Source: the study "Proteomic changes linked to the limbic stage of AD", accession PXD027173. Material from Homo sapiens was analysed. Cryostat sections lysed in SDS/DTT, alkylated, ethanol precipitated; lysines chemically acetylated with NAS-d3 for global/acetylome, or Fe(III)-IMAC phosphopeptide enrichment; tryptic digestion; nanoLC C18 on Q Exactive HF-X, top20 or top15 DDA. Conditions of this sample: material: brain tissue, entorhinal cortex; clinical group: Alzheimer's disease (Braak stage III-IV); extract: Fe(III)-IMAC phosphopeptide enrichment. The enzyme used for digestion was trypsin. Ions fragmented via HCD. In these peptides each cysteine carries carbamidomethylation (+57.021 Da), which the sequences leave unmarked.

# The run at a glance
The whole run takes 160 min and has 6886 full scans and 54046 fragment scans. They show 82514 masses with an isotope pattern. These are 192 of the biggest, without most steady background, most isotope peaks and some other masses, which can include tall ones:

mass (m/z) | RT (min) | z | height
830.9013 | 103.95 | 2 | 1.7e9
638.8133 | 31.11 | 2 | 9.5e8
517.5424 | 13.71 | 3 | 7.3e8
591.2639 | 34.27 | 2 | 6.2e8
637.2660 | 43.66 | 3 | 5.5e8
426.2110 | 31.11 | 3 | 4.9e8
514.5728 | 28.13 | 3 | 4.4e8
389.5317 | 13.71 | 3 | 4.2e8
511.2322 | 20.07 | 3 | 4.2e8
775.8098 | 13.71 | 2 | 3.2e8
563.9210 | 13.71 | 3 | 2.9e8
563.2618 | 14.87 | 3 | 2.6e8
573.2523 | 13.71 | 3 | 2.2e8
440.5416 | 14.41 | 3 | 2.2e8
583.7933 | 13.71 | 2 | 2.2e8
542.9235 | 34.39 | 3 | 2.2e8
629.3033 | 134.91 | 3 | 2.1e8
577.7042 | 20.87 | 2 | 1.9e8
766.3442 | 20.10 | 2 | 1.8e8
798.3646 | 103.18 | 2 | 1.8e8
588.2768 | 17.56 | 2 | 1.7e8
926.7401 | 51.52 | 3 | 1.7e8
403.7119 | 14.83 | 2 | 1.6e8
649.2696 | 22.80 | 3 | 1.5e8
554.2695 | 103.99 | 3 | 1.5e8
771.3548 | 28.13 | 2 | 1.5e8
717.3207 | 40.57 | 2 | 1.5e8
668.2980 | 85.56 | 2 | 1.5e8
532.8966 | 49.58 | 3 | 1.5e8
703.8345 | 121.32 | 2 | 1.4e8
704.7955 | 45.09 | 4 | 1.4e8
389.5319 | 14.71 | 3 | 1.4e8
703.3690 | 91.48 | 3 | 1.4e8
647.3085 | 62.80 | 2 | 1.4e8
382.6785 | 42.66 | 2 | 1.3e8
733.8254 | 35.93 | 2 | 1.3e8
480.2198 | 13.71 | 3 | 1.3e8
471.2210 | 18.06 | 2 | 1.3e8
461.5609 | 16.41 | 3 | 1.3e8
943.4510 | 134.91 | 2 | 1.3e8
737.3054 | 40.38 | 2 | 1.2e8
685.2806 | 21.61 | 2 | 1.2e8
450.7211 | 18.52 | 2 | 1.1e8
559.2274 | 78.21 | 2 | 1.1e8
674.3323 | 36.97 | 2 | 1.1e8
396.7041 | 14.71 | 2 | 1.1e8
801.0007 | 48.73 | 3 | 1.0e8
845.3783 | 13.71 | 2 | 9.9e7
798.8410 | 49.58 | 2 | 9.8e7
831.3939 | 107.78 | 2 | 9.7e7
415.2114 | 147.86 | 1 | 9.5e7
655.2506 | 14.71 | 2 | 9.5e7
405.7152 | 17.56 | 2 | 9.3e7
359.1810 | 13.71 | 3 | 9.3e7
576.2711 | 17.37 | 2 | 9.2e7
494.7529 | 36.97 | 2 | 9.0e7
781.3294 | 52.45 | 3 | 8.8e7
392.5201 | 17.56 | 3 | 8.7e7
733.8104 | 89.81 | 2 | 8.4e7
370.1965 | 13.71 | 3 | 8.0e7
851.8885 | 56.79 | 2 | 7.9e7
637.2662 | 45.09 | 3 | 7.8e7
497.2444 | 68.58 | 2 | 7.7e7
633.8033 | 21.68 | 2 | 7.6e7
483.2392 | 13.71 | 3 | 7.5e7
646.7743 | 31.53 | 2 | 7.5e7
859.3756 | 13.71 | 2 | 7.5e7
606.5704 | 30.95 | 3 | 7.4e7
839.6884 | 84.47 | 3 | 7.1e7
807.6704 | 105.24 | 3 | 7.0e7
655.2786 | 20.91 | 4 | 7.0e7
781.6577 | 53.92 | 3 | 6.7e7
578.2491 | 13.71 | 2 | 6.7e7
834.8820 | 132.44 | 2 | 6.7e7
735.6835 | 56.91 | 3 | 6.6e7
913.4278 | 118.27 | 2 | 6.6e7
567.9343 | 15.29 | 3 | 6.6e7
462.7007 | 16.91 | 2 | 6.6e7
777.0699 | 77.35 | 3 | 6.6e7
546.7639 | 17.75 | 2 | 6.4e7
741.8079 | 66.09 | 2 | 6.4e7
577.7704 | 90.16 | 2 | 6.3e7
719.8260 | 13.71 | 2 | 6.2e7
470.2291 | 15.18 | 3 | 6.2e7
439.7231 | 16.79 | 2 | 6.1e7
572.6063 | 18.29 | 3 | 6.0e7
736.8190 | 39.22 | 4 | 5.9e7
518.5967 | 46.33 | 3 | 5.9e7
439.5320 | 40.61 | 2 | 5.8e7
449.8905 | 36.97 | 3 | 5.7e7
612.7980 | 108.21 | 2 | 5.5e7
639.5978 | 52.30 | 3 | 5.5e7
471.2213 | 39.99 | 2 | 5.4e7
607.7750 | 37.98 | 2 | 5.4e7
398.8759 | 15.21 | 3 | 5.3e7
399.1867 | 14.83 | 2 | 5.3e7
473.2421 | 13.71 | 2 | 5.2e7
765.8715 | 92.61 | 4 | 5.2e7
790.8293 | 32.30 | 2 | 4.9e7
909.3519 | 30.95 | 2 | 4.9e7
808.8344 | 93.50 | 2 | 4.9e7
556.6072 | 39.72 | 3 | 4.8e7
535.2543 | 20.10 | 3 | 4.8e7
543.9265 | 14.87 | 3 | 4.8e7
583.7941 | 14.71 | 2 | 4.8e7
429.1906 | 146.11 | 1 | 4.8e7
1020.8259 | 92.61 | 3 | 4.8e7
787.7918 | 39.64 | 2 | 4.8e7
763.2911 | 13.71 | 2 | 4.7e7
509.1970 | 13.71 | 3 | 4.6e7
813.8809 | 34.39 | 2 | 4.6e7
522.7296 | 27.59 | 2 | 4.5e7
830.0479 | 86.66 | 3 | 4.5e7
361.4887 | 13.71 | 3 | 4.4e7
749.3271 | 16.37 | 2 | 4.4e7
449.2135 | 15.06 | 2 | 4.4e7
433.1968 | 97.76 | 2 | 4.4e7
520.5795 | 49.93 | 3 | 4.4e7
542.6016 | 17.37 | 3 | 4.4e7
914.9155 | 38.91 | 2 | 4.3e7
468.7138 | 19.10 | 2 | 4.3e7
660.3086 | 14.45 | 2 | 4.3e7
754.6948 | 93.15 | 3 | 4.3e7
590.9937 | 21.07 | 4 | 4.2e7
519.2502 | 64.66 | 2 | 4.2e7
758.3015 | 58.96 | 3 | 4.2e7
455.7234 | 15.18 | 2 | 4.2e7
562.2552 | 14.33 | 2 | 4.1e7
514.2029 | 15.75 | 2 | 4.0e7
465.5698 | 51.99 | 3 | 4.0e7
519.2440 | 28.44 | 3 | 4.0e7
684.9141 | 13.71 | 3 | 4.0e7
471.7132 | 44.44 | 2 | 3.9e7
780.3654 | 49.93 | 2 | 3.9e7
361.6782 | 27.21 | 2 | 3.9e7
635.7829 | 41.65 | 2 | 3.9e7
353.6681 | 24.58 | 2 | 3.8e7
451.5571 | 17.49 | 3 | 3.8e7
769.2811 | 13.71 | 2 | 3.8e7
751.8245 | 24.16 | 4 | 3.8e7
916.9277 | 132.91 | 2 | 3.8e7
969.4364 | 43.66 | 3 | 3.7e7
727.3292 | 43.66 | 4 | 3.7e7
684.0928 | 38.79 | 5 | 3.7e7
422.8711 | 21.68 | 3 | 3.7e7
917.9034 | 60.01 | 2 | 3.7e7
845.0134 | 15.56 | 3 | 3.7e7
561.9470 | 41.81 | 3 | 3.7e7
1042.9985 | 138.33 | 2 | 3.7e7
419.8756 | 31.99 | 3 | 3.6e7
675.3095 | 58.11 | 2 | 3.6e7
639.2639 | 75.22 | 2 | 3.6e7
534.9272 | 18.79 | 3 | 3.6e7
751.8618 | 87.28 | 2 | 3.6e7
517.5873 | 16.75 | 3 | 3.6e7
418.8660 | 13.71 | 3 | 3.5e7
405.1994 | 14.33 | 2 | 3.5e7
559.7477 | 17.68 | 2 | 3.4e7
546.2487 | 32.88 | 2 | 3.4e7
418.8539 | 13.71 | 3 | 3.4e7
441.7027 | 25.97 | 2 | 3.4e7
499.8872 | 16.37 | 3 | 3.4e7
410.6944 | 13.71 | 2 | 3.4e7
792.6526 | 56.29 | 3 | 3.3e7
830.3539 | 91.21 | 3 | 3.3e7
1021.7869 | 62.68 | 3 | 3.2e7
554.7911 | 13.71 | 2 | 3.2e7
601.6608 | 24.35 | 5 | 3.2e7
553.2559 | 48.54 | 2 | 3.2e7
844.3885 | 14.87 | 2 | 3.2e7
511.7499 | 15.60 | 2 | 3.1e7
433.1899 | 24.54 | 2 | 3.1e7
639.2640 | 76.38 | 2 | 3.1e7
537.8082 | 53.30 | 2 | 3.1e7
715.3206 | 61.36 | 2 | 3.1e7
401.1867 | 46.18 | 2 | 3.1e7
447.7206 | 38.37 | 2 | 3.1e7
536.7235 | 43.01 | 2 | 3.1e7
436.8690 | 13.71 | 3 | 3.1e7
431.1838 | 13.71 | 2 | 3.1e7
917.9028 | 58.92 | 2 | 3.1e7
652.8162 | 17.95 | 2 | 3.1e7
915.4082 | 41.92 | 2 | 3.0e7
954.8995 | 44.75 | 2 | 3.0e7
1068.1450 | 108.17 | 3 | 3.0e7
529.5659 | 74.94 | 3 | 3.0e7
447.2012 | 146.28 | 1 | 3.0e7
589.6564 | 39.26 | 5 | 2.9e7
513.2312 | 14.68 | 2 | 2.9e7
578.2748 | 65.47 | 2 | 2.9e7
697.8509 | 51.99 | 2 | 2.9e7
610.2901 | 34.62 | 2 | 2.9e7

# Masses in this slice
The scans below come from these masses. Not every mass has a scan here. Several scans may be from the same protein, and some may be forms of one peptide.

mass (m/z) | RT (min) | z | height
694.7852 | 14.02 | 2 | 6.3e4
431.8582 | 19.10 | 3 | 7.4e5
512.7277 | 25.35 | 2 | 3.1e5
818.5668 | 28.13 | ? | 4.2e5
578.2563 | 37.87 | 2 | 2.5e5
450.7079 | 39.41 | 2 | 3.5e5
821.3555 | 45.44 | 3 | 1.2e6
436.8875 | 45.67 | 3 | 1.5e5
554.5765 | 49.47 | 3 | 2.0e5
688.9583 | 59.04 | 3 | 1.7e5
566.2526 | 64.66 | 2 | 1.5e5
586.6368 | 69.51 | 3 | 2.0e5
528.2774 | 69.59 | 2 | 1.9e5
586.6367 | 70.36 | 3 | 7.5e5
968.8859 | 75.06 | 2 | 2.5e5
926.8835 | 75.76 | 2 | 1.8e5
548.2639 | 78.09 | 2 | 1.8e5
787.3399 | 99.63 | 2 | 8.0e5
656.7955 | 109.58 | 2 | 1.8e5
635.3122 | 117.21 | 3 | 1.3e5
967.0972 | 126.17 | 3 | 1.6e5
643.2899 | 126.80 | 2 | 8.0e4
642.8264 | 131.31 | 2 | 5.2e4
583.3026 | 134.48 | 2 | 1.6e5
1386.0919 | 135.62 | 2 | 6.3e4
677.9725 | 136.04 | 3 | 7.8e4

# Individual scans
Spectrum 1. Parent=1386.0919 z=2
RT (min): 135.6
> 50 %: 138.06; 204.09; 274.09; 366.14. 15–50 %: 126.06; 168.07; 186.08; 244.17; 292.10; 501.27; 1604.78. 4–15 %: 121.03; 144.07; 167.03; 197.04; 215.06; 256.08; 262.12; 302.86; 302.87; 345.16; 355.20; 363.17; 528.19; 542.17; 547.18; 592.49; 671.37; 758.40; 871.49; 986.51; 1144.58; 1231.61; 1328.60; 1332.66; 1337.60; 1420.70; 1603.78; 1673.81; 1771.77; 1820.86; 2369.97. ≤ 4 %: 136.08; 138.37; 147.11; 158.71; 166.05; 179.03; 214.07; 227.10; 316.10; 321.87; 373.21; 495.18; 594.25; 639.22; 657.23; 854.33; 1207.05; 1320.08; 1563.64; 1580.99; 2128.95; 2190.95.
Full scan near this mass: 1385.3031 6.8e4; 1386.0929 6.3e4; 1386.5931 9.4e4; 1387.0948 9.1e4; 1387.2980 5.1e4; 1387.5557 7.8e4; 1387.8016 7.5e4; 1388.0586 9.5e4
First choice: NFTFNDDFS[Phospho]PSSTSSADLSGLGAEPK, highly likely
Protein: Neurabin-1 (PPP1R9A, Q9ULJ8)
Peak identities:
147.11: y1
244.17: y2
262.12: b2
345.16: b3-H2O
355.20: y3-H2O
363.17: b3
373.21: y3
501.27: y5
671.37: y7
758.40: y8
854.33: b7
871.49: y9
986.51: y10
1144.58: y12
1231.61: y13
1332.66: y14
1603.78: y17

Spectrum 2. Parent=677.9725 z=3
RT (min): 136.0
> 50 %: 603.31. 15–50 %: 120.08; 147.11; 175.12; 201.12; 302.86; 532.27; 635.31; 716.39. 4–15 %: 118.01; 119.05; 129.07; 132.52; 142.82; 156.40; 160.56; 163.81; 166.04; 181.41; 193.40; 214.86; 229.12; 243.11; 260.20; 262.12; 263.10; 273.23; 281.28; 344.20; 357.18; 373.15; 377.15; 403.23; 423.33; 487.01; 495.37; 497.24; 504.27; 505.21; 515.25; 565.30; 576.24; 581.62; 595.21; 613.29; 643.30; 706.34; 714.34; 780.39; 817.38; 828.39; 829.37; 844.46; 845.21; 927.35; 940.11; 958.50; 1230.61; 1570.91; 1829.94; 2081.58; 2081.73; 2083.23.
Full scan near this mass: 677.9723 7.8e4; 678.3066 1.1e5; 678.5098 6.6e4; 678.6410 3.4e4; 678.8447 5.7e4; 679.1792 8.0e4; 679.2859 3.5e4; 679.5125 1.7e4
First choice: S[Phospho]SLSSAQADFNQLAELDR, about even; else SSLS[Phospho]SAQADFNQLAELDR, less likely; else SS[Phospho]LSSAQADFNQLAELDR, less likely
The site of the modification is ambiguous.
Protein: Spectrin alpha chain, non-erythrocytic 1 (SPTAN1, Q13813)
Peak identities under the best match:
120.08: imm F
175.12: y1
201.12: internal-SL
229.12: internal-LD
243.11: internal-NQ
262.12: internal-FN
263.10: internal-DF
357.18: b4-H3PO4
377.15: internal-DFN
403.23: y3
505.21: internal-DFNQ
515.25: b6-H3PO4
532.27: y4
595.21: b6-H2O
603.31: y5
643.30: b7-H3PO4
714.34: b8-H3PO4
716.39: y6
829.37: b9-H3PO4
844.46: y7
927.35: b9
958.50: y8

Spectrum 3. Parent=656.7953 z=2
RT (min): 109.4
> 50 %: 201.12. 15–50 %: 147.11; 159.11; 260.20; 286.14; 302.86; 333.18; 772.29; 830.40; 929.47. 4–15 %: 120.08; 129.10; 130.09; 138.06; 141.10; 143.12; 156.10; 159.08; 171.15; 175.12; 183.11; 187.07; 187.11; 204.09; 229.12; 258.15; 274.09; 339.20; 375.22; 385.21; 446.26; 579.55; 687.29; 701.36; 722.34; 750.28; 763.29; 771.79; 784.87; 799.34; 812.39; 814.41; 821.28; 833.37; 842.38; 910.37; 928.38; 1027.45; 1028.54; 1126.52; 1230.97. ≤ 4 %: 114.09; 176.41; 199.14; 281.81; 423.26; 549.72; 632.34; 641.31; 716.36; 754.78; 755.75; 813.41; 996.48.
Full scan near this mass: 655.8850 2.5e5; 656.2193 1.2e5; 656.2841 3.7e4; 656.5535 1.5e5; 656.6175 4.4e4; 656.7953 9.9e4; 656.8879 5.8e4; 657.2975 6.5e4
First choice: ADVVES[Phospho]WIGEK, almost certain
Protein: Spectrin alpha chain, non-erythrocytic 1 (SPTAN1, Q13813)
Peak identities:
129.10: y1-H2O
130.09: y1-NH3
147.11: y1
159.08: a2
187.07: b2
258.15: a3
286.14: b3
333.18: y3
385.21: b4
446.26: y4
632.34: y5
701.36: y6-H3PO4
799.34: y6
830.40: y7-H3PO4
910.37: y7-H2O
928.38: y7
929.47: y8-H3PO4
1027.45: y8
1028.54: y9-H3PO4
1126.52: y9

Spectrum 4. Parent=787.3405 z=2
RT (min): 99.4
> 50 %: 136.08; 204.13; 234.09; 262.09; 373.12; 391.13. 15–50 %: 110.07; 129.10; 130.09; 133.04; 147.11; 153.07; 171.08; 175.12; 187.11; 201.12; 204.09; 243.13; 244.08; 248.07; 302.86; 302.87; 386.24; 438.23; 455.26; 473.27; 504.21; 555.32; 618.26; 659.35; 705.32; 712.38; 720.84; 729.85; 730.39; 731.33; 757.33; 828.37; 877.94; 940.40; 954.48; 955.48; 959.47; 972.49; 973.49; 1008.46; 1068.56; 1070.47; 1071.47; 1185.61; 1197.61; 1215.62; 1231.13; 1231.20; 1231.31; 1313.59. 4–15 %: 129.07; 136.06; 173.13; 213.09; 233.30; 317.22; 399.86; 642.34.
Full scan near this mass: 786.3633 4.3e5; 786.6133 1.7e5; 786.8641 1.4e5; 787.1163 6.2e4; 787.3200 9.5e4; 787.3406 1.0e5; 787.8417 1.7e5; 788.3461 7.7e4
First choice: CTELNQAWSS[Phospho]LGK, highly likely; else CTELNQAWS[Phospho]SLGK, less likely
The site of the modification is ambiguous.
Protein: Spectrin alpha chain, non-erythrocytic 1 (SPTAN1, Q13813)
Peak identities under the best match:
129.10: y1-H2O
130.09: y1-NH3
133.04: a1
147.11: y1
187.11: y2-NH3
204.13: y2
234.09: a2
243.13: internal-EL
244.08: b2-H2O
262.09: b2
317.22: y3
373.12: b3-H2O
386.24: y4-H3PO4
391.13: b3
473.27: y5-H3PO4
504.21: b4
618.26: b5
659.35: y6-H3PO4
730.39: y7-H3PO4
757.33: y6
828.37: y7
972.49: y9-H3PO4
1070.47: y9
1071.47: y9 M+1

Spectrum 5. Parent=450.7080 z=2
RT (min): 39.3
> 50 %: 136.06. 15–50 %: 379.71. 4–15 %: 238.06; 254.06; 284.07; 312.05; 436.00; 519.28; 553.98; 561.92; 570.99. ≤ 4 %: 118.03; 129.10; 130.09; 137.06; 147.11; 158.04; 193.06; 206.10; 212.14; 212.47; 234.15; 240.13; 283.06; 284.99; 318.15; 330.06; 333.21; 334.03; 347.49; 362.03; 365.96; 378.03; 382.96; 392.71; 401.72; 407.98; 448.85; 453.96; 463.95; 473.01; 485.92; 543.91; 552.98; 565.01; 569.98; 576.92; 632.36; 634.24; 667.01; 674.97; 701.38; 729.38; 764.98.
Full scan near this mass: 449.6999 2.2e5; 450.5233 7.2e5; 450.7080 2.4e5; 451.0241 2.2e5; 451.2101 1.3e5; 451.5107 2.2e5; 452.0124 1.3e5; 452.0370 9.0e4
First choice: TS[Phospho]LGEVSK, about even; else T[Phospho]SLGEVSK, less likely
The site of the modification is ambiguous.
Protein: Neurabin-1 (PPP1R9A, Q9ULJ8)
Peak identities under the best match:
129.10: y1-H2O
130.09: y1-NH3
147.11: y1
234.15: y2
333.21: y3
401.72: precursor-H3PO4(2+)
519.28: y5
632.36: y6
701.38: y7-H3PO4

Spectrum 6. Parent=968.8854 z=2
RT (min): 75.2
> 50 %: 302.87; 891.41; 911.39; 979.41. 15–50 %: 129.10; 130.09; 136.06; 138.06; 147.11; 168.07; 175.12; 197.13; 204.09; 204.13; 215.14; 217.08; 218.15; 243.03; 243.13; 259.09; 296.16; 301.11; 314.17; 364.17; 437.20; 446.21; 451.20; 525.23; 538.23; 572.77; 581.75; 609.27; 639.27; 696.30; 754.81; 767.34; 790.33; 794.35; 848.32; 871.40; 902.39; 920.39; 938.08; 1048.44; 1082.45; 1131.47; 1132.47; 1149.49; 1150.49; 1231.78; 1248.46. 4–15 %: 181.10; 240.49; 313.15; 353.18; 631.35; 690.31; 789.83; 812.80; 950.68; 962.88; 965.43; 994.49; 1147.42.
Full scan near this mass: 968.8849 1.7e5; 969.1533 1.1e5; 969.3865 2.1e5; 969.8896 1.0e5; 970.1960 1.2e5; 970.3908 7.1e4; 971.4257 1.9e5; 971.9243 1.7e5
First choice: ELAGGDFTS[Phospho]PDASASSCGK, highly likely
Protein: Neurabin-1 (PPP1R9A, Q9ULJ8)
Peak identities:
129.10: y1-H2O
130.09: y1-NH3
147.11: y1
204.13: y2
215.14: a2
243.13: b2
296.16: b3-H2O
301.11: internal-AGGD
314.17: b3
353.18: b4-H2O
364.17: y3
451.20: y4
525.23: b6-H2O
538.23: y5
609.27: y6
690.31: b7
696.30: y7
767.34: y8
979.41: y10
1048.44: y11-H3PO4
1149.49: y12-H3PO4

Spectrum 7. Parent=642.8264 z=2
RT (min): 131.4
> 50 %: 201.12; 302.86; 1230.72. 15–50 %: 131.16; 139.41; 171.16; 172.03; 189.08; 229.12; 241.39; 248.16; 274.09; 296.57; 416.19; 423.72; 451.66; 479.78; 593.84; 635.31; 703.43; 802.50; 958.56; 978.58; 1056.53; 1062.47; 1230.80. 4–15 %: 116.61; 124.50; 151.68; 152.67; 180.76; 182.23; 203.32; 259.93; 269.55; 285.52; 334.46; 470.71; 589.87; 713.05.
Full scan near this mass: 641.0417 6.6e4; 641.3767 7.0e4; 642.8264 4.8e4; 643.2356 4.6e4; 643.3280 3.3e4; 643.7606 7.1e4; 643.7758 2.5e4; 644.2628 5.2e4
First choice: DLS[Phospho]SVQTLLTK, about even; else DLSS[Phospho]VQTLLTK, less likely
The site of the modification is ambiguous.
Protein: Spectrin alpha chain, non-erythrocytic 1 (SPTAN1, Q13813)
Peak identities under the best match:
201.12: a2
229.12: b2
248.16: y2
479.78: y9-H3PO4(2+)
593.84: precursor-H3PO4(2+)
703.43: y6
802.50: y7
958.56: y9-H3PO4
1056.53: y9

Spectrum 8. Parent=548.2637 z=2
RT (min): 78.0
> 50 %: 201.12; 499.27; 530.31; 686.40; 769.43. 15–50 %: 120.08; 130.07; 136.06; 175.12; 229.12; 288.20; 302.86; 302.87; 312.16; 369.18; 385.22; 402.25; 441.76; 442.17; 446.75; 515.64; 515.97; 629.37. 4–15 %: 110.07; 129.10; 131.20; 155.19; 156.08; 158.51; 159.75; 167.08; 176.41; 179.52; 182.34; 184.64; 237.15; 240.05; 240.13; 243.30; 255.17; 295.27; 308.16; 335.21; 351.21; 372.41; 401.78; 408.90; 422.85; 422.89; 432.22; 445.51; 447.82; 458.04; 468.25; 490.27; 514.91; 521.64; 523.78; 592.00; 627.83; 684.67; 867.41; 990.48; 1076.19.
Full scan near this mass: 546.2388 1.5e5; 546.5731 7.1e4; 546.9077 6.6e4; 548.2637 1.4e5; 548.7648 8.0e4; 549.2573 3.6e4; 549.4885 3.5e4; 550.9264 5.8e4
First choice: DLT[Phospho]GVQNLR, almost certain
Protein: Spectrin alpha chain, non-erythrocytic 1 (SPTAN1, Q13813)
Peak identities:
175.12: y1
201.12: a2
229.12: b2
288.20: y2
312.16: b3-H3PO4
369.18: b4-H3PO4
385.22: y3-NH3
402.25: y3
441.76: y8-H3PO4(2+)
468.25: b5-H3PO4
499.27: precursor-H3PO4(2+)
530.31: y4
629.37: y5
686.40: y6
769.43: y7-H3PO4
867.41: y7

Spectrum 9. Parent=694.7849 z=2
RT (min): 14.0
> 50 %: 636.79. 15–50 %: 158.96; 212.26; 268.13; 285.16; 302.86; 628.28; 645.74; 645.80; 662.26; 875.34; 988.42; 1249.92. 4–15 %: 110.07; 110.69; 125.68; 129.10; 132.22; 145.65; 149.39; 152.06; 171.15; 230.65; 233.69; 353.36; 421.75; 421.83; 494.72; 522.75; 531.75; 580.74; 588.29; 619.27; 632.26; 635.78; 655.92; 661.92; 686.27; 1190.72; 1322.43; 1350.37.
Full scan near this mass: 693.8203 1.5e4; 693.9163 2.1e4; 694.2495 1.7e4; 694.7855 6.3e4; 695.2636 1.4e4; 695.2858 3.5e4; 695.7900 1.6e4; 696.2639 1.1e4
First choice: NNHHEENISS[Phospho]K, more likely than not; else NNHHEENIS[Phospho]SK, less likely
The site of the modification is ambiguous.
Protein: Spectrin alpha chain, non-erythrocytic 1 (SPTAN1, Q13813)
Peak identities under the best match:
110.07: imm H
129.10: y1-H2O
494.72: b8(2+)
531.75: y9-H3PO4(2+)
580.74: y9(2+)
632.26: b5
645.80: precursor-H3PO4(2+)
686.27: precursor-NH3(2+)
875.34: b7
988.42: b8

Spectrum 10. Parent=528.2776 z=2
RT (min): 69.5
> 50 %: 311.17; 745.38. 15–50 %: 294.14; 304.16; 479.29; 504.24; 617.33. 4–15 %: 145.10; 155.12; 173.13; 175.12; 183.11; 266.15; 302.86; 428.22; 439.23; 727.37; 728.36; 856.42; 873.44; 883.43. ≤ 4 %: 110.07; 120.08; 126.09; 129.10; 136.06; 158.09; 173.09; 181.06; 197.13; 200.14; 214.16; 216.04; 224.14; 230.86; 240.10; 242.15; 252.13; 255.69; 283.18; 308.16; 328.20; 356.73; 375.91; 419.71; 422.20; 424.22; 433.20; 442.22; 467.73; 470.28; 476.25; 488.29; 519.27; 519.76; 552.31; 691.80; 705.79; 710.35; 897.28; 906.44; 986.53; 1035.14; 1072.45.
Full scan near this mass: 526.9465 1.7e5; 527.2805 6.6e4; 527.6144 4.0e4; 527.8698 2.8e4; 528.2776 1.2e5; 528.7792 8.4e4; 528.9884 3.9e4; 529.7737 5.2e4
First choice: S[Dehydrated]LQQLAEER, highly likely
Protein: Spectrin alpha chain, non-erythrocytic 1 (SPTAN1, Q13813)
Peak identities:
155.12: a2
158.09: y1-NH3
175.12: y1
183.11: b2
214.16: internal-LQ-CO
242.15: internal-LQ
283.18: a3
294.14: b3-NH3
304.16: y2
311.17: b3
422.20: b4-NH3
428.22: y7-H2O(2+)
433.20: y3
439.23: b4
504.24: y4
519.27: precursor-H2O(2+)
519.76: precursor-NH3(2+)
552.31: b5
617.33: y5
727.37: y6-H2O
728.36: y6-NH3
745.38: y6
856.42: y7-NH3
873.44: y7
986.53: y8

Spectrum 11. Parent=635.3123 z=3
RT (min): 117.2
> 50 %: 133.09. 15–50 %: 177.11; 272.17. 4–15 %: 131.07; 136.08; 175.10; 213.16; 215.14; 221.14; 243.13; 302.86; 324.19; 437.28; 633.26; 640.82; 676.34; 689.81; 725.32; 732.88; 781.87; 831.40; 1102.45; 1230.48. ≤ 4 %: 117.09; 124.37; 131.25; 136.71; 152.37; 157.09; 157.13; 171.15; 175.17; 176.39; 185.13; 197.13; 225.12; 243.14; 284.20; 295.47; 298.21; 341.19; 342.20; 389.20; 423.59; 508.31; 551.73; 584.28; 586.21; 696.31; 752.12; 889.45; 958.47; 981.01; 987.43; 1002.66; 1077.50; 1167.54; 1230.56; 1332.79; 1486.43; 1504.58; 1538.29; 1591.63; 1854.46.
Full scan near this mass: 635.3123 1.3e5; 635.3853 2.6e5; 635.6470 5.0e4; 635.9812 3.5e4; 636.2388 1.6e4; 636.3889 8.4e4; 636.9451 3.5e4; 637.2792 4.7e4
First choice: ELVLALYDYQEKS[Phospho]PR, almost certain
Protein: Spectrin alpha chain, non-erythrocytic 1 (SPTAN1, Q13813)
Peak identities:
136.08: imm Y
215.14: a2
225.12: b2-H2O
243.13: b2
272.17: y2
284.20: internal-VLA
298.21: internal-LAL
324.19: b3-H2O
341.19: y3-H3PO4
342.20: b3
437.28: b4-H2O
508.31: b5-H2O
551.73: y8(2+)
584.28: y9-H3PO4(2+)
633.26: y9(2+)
640.82: y10-H3PO4(2+)
676.34: y11-H3PO4(2+)
689.81: y10(2+)
696.31: y5
725.32: y11(2+)
732.88: y12-H3PO4(2+)
781.87: y12(2+)
831.40: y13(2+)
889.45: y7-H3PO4
987.43: y7
1102.45: y8
1167.54: y9-H3PO4

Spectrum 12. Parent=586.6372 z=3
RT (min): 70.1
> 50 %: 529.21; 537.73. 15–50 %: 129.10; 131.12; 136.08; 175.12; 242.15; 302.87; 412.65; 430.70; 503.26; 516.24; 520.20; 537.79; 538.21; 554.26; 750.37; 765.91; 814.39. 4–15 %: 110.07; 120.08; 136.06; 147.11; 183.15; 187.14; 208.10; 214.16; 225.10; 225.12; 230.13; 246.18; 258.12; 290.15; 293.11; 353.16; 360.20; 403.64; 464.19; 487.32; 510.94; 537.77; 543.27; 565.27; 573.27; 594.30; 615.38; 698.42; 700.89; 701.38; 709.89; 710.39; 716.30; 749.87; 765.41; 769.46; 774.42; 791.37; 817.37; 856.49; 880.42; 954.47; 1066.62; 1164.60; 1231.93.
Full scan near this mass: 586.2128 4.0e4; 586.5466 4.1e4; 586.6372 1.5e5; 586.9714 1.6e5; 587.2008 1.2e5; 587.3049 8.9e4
First choice: LQQSHPLSAT[Phospho]QIQVK, more likely than not; else LQQSHPLS[Phospho]ATQIQVK, less likely
The site of the modification is ambiguous.
Protein: Spectrin alpha chain, non-erythrocytic 1 (SPTAN1, Q13813)
Peak identities under the best match:
110.07: imm H
129.10: y1-H2O
147.11: y1
214.16: a2
225.12: b2-NH3
242.15: b2
246.18: y2
353.16: internal-QSH
487.32: y4
594.30: b5
615.38: y5
698.42: y6-H3PO4
709.89: y13-H3PO4(2+)
710.39: y13-H3PO4(2+) M+1
749.87: y13-H2O(2+)
750.37: y13-NH3(2+)
769.46: y7-H3PO4
814.39: y14-NH3(2+)
856.49: y8-H3PO4
954.47: y8
1066.62: y10-H3PO4
1164.60: y10

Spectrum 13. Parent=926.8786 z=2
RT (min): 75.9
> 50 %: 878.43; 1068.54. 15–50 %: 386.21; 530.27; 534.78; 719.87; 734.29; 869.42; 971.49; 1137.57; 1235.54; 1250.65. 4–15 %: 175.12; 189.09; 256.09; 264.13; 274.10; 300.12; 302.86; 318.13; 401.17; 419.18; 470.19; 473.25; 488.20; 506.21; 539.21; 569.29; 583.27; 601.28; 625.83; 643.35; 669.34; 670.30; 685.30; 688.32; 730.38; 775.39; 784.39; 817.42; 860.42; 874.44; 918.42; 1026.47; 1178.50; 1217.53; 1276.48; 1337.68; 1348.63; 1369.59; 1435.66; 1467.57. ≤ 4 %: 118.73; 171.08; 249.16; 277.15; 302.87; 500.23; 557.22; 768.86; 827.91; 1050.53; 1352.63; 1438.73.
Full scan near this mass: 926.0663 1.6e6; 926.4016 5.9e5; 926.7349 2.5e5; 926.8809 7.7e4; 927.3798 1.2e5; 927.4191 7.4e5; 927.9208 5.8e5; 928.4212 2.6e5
First choice: LYDSVSSTDGEDS[Phospho]LER, less likely; else LYDSVSS[Phospho]TDGEDSLER, less likely; else LYDSVS[Phospho]STDGEDSLER, less likely; else LYDS[Phospho]VSSTDGEDSLER, less likely
The site of the modification is ambiguous.
Protein: Neurabin-1 (PPP1R9A, Q9ULJ8), if the peptide is right
Peak identities under the best match:
175.12: y1
249.16: a2
277.15: b2
601.28: y5-H3PO4

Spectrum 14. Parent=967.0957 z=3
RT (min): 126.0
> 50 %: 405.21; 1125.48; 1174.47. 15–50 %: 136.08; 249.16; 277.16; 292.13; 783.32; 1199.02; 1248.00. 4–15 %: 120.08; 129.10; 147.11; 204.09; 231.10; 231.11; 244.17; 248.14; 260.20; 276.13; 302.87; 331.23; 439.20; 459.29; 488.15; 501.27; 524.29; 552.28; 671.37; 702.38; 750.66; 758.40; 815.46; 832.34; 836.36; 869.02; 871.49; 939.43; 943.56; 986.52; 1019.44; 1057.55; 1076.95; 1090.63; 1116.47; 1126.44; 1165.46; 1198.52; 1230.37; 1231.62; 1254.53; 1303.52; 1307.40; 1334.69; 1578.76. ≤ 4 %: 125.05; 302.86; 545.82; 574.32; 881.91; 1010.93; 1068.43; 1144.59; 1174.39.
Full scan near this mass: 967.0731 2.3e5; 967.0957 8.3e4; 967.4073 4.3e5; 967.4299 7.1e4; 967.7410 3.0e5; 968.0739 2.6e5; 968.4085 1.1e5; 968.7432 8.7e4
First choice: KNFT[Phospho]FNDDFSPSSTSSADLSGLGAEPK, about even; else KNFTFNDDFS[Phospho]PSSTSSADLSGLGAEPK, about even
The site of the modification is ambiguous.
Protein: Neurabin-1 (PPP1R9A, Q9ULJ8)
Peak identities under the best match:
120.08: imm F
129.10: y1-H2O
147.11: y1
244.17: y2
501.27: y5
671.37: y7
758.40: y8
832.34: b6
871.49: y9
986.52: y10
1057.55: y11
1144.59: y12
1198.52: b10-H3PO4
1231.62: y13

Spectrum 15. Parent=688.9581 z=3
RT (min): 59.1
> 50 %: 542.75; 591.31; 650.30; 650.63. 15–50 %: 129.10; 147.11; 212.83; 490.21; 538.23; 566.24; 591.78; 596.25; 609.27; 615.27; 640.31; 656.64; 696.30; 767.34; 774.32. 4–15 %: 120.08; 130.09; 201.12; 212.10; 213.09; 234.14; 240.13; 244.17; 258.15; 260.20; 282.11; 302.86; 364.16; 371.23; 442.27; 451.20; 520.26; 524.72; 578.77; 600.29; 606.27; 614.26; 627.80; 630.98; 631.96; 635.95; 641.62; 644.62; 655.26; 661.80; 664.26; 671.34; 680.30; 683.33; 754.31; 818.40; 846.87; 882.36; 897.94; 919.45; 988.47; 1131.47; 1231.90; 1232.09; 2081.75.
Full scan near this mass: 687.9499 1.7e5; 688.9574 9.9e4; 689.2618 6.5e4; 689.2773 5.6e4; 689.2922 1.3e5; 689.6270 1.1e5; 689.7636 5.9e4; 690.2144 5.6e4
Against scan 6, this peptide measures about 128.10 Da heavier. Shared peaks include that scan's y1, y3, y4, y5, y6, y7 and y8. Shifted by that mass: that scan's b2 to 371.23 (b3 here), b3 to 442.27 (b4 here), b7 to 818.40 (b8 here).
First choice: KELAGGDFTS[Phospho]PDASASSCGK, almost certain
Protein: Neurabin-1 (PPP1R9A, Q9ULJ8)
Peak identities:
120.08: imm F
129.10: y1-H2O
130.09: y1-NH3
147.11: y1
240.13: b2-H2O
258.15: b2
364.16: y3
371.23: b3
442.27: b4
451.20: y4
490.21: y10(2+)
524.72: y11-H3PO4(2+)
538.23: y5
609.27: y6
671.34: b7
696.30: y7
767.34: y8
818.40: b8
882.36: y9
919.45: b9
988.47: b10-H3PO4

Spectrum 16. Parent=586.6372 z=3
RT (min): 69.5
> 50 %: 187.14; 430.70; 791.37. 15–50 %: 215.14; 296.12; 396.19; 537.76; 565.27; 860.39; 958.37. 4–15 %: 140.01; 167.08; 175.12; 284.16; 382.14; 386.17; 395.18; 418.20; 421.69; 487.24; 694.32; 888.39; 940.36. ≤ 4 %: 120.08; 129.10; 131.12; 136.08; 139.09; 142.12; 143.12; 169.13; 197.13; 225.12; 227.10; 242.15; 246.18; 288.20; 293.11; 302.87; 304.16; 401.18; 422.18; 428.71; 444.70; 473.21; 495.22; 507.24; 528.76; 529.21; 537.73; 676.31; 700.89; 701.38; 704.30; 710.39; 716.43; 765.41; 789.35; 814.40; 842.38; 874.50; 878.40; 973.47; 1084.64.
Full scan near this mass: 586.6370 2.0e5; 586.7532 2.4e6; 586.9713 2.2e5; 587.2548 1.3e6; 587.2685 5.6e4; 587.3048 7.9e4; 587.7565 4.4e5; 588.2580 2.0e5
First choice: LQQS[Phospho]HPLSATQIQVK, highly likely
Protein: Spectrin alpha chain, non-erythrocytic 1 (SPTAN1, Q13813)
Peak identities:
129.10: y1-H2O
225.12: b2-NH3
242.15: b2
246.18: y2
716.43: y6
814.40: y14-NH3(2+)
874.50: y8
1084.64: y10

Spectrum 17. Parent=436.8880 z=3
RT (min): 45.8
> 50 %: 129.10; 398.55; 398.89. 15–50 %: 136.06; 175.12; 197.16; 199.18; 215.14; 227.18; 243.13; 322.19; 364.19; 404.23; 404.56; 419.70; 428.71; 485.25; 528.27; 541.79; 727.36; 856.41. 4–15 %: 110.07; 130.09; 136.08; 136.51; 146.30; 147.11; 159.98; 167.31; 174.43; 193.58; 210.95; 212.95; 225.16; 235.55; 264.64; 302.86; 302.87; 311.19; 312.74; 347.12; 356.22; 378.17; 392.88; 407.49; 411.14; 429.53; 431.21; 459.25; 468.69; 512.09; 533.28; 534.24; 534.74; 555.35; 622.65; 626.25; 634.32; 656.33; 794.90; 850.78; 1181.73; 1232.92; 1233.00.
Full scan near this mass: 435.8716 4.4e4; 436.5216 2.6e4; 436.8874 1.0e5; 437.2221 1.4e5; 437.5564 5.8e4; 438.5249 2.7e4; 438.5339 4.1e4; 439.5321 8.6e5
First choice: KLLEAQS[Phospho]HFR, almost certain
Protein: Spectrin alpha chain, non-erythrocytic 1 (SPTAN1, Q13813)
Peak identities:
110.07: imm H
175.12: y1
225.16: b2-NH3
264.64: y4-H3PO4(2+)
322.19: y2
356.22: internal-LLE
364.19: y6-H3PO4(2+)
404.23: precursor-H3PO4(3+)
404.56: precursor-H3PO4(3+) M+1
428.71: y7-H3PO4(2+)
431.21: precursor-NH3(3+)
459.25: y3
468.69: y7-H2O(2+)
485.25: y8-H3PO4(2+)
528.27: y4-H3PO4
534.24: y8(2+)
534.74: y8(2+) M+1
541.79: y9-H3PO4(2+)
555.35: b5
626.25: y4
656.33: y5-H3PO4
727.36: y6-H3PO4
856.41: y7-H3PO4

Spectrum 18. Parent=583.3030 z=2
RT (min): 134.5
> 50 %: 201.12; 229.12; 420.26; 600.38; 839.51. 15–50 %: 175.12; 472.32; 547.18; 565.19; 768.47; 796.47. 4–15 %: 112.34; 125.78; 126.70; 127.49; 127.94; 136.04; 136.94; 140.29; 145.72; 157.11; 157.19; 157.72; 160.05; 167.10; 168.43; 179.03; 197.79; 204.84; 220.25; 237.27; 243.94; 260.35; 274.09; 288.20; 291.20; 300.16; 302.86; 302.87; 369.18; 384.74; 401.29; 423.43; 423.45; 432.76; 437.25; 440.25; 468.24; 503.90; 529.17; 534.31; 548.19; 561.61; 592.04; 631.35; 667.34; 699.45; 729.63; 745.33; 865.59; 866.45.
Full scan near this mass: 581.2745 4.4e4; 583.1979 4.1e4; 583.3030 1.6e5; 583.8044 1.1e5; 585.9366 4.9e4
First choice: DLAS[Phospho]VQALLR, almost certain
Protein: Spectrin alpha chain, non-erythrocytic 1 (SPTAN1, Q13813)
Peak identities:
175.12: y1
201.12: a2
229.12: b2
288.20: y2
300.16: b3
369.18: b4-H3PO4
384.74: y7-H3PO4(2+)
401.29: y3
420.26: y8-H3PO4(2+)
468.24: b5-H3PO4
472.32: y4
534.31: precursor-H3PO4(2+)
600.38: y5
667.34: b7-H3PO4
699.45: y6
768.47: y7-H3PO4
839.51: y8-H3PO4
866.45: y7

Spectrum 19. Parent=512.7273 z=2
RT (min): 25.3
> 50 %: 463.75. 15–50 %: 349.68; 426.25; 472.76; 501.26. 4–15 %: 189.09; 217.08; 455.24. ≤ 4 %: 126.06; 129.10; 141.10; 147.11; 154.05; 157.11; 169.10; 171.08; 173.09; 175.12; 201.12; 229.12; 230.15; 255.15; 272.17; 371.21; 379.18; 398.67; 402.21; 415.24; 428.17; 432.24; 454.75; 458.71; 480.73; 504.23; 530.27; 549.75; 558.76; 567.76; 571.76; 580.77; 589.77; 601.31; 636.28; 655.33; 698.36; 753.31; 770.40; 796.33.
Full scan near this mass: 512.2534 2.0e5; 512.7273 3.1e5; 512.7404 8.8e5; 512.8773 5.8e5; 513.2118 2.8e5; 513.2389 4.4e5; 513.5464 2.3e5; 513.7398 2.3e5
First choice: LDPAQS[Phospho]ASR, about even; else LDPAQSAS[Phospho]R, less likely
The site of the modification is ambiguous.
Protein: Spectrin alpha chain, non-erythrocytic 1 (SPTAN1, Q13813)
Peak identities under the best match:
157.11: y1-H2O
175.12: y1
201.12: a2
229.12: b2
349.68: y7-H3PO4(2+)
398.67: y7(2+)
402.21: y4-H3PO4
530.27: y5-H3PO4
601.31: y6-H3PO4
698.36: y7-H3PO4
796.33: y7

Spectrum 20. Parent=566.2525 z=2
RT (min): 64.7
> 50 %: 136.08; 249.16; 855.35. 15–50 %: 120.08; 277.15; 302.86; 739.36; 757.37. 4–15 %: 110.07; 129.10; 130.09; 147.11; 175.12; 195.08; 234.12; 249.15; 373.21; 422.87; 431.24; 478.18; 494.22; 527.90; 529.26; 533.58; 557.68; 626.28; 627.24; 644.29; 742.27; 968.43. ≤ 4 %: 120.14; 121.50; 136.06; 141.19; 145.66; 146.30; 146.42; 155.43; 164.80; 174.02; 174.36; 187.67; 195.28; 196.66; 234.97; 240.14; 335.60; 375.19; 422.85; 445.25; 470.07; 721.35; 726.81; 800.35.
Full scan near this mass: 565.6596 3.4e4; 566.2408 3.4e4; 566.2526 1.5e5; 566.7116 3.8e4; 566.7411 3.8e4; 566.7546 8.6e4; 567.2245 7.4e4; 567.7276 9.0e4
First choice: YILDSS[Phospho]PEK, more likely than not; else YILDS[Phospho]SPEK, less likely
The site of the modification is ambiguous.
Protein: SH2 domain-containing protein 3C (SH2D3C, Q8N5H7)
Peak identities under the best match:
129.10: y1-H2O
130.09: y1-NH3
136.08: imm Y
147.11: y1
249.16: a2
277.15: b2
373.21: y3
529.26: y5-H3PO4
627.24: y5
644.29: y6-H3PO4
742.27: y6
757.37: y7-H3PO4
855.35: y7
968.43: y8

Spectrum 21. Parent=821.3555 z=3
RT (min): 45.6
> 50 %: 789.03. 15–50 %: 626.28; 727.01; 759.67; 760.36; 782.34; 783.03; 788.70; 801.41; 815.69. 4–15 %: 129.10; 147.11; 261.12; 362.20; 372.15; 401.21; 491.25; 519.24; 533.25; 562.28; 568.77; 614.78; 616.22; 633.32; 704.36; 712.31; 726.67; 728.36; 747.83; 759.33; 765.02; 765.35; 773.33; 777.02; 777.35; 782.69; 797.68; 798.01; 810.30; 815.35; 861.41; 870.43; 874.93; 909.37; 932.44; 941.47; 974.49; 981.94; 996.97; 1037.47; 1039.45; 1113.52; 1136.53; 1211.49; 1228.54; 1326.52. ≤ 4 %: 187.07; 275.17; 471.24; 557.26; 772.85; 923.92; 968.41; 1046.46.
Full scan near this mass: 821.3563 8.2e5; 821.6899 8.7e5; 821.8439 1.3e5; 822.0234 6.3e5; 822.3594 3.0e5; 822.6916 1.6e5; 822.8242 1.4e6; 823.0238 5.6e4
First choice: no reliable match

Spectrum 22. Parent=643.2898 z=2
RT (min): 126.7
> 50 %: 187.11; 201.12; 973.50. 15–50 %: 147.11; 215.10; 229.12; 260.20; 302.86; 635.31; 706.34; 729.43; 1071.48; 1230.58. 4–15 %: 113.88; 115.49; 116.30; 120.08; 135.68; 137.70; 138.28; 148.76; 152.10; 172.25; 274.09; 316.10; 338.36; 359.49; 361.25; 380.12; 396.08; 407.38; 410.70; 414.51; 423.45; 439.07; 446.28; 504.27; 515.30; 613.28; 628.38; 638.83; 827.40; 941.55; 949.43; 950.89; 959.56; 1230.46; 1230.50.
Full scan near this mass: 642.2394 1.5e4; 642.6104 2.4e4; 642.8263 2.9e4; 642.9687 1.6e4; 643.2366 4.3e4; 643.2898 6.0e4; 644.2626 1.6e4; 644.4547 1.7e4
First choice: DVDETIS[Phospho]WIK, almost certain
Protein: Spectrin alpha chain, non-erythrocytic 1 (SPTAN1, Q13813)
Peak identities:
147.11: y1
187.11: a2
215.10: b2
260.20: y2
446.28: y3
515.30: y4-H3PO4
613.28: y4
628.38: y5-H3PO4
729.43: y6-H3PO4
827.40: y6
973.50: y8-H3PO4
1071.48: y8

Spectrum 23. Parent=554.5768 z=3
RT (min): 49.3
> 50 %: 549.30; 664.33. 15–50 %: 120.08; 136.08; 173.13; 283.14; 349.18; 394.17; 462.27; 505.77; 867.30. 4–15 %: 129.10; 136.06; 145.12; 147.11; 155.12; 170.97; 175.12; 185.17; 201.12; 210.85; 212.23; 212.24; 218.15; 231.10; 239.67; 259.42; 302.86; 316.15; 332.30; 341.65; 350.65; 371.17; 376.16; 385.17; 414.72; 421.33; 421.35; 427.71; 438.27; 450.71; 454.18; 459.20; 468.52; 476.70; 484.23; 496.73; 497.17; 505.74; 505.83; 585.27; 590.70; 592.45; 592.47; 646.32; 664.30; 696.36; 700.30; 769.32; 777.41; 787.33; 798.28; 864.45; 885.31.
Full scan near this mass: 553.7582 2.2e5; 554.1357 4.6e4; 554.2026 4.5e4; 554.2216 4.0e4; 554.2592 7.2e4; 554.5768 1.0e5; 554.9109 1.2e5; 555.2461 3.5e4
First choice: SNRGS[Phospho]TDSLDSLSSR, about even; else S[Phospho]NRGSTDSLDSLSSR, about even; else SNRGST[Phospho]DSLDSLSSR, less likely
The site of the modification is ambiguous.
Protein: Neurabin-1 (PPP1R9A, Q9ULJ8)
Peak identities under the best match:
173.13: internal-SL-CO
175.12: y1
201.12: internal-SL
316.15: internal-DSL
349.18: y3
350.65: b7-H3PO4(2+)
394.17: b8-H3PO4(2+)
450.71: b9-H3PO4(2+)
462.27: y4
484.23: b5-H3PO4
549.30: y5
585.27: b6-H3PO4
646.32: y6-H2O
664.33: y6
700.30: b7-H3PO4
777.41: y7
787.33: b8-H3PO4
798.28: b7
864.45: y8
867.30: b8-H2O
885.31: b8

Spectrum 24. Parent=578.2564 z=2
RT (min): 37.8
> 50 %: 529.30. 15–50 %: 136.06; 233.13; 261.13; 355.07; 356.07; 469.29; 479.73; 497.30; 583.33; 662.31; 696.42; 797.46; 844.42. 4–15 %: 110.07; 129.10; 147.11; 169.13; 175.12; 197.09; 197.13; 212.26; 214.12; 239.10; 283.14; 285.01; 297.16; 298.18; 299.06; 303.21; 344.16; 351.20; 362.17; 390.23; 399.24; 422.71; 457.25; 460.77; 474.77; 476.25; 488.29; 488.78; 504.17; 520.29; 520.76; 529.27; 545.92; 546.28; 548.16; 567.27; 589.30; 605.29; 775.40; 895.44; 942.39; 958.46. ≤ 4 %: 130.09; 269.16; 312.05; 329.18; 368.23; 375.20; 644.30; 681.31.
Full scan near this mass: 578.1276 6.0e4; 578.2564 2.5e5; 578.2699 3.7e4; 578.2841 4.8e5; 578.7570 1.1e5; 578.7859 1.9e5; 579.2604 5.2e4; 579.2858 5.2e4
First choice: VNS[Phospho]LGETAER, almost certain
Protein: Spectrin alpha chain, non-erythrocytic 1 (SPTAN1, Q13813)
Peak identities:
175.12: y1
197.09: b2-NH3
214.12: b2
283.14: b3-H3PO4
375.20: y3
422.71: y8-H3PO4(2+)
476.25: y4
479.73: y9-H3PO4(2+)
529.27: precursor-H3PO4(2+)
605.29: y5
644.30: y6-H2O
662.31: y6
775.40: y7
844.42: y8-H3PO4
942.39: y8
958.46: y9-H3PO4

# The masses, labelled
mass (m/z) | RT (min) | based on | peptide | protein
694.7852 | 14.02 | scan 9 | NNHHEENISS[Phospho]K (site uncertain) | SPTAN1
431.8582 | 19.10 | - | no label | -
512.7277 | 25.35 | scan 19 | LDPAQS[Phospho]ASR (site uncertain) | SPTAN1
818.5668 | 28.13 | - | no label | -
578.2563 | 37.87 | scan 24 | VNS[Phospho]LGETAER | SPTAN1
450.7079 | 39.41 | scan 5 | TS[Phospho]LGEVSK (site uncertain) | PPP1R9A
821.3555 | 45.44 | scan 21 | no label | -
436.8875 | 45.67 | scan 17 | KLLEAQS[Phospho]HFR | SPTAN1
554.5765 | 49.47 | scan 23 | SNRGS[Phospho]TDSLDSLSSR (site uncertain) | PPP1R9A
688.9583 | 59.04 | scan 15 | KELAGGDFTS[Phospho]PDASASSCGK | PPP1R9A
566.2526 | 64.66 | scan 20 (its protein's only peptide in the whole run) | YILDSS[Phospho]PEK (site uncertain) | SH2D3C (rests on one peptide)
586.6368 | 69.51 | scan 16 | LQQS[Phospho]HPLSATQIQVK | SPTAN1
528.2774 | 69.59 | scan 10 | S[Dehydrated]LQQLAEER | SPTAN1
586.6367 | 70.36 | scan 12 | LQQSHPLSAT[Phospho]QIQVK (site uncertain) | SPTAN1
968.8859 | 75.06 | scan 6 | ELAGGDFTS[Phospho]PDASASSCGK | PPP1R9A
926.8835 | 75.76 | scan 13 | LYDSVSSTDGEDS[Phospho]LER (only a guess) | PPP1R9A, if the peptide is right
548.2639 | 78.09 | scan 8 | DLT[Phospho]GVQNLR | SPTAN1
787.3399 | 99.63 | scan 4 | CTELNQAWSS[Phospho]LGK (site uncertain) | SPTAN1
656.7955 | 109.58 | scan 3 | ADVVES[Phospho]WIGEK | SPTAN1
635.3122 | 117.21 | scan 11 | ELVLALYDYQEKS[Phospho]PR | SPTAN1
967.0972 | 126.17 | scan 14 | KNFT[Phospho]FNDDFSPSSTSSADLSGLGAEPK (site uncertain) | PPP1R9A
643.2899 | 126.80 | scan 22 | DVDETIS[Phospho]WIK | SPTAN1
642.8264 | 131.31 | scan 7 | DLS[Phospho]SVQTLLTK (site uncertain) | SPTAN1
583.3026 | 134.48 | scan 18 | DLAS[Phospho]VQALLR | SPTAN1
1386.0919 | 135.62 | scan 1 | NFTFNDDFS[Phospho]PSSTSSADLSGLGAEPK | PPP1R9A
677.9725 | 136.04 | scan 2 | S[Phospho]SLSSAQADFNQLAELDR (site uncertain) | SPTAN1

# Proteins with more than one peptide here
- Scans 1, 5, 6, 14, 15 and 23: 6 peptides of Neurabin-1 (PPP1R9A, Q9ULJ8). These scans cover residues 180-194, 362-381, 839-846 and 919-945 of its 1098 residues. Scan 13 may belong here too.
- Scans 2, 3, 4, 7, 8, 9, 10, 11, 12, 16, 17, 18, 19, 22 and 24: 14 peptides of Spectrin alpha chain, non-erythrocytic 1 (SPTAN1, Q13813). These scans cover residues 263-272, 286-295, 321-335, 970-984, 1024-1032, 1217-1225, 1289-1298, 1314-1326, 1795-1803, 1940-1950, 1985-1995, 2007-2017, 2078-2087 and 2138-2155 of its 2472 residues.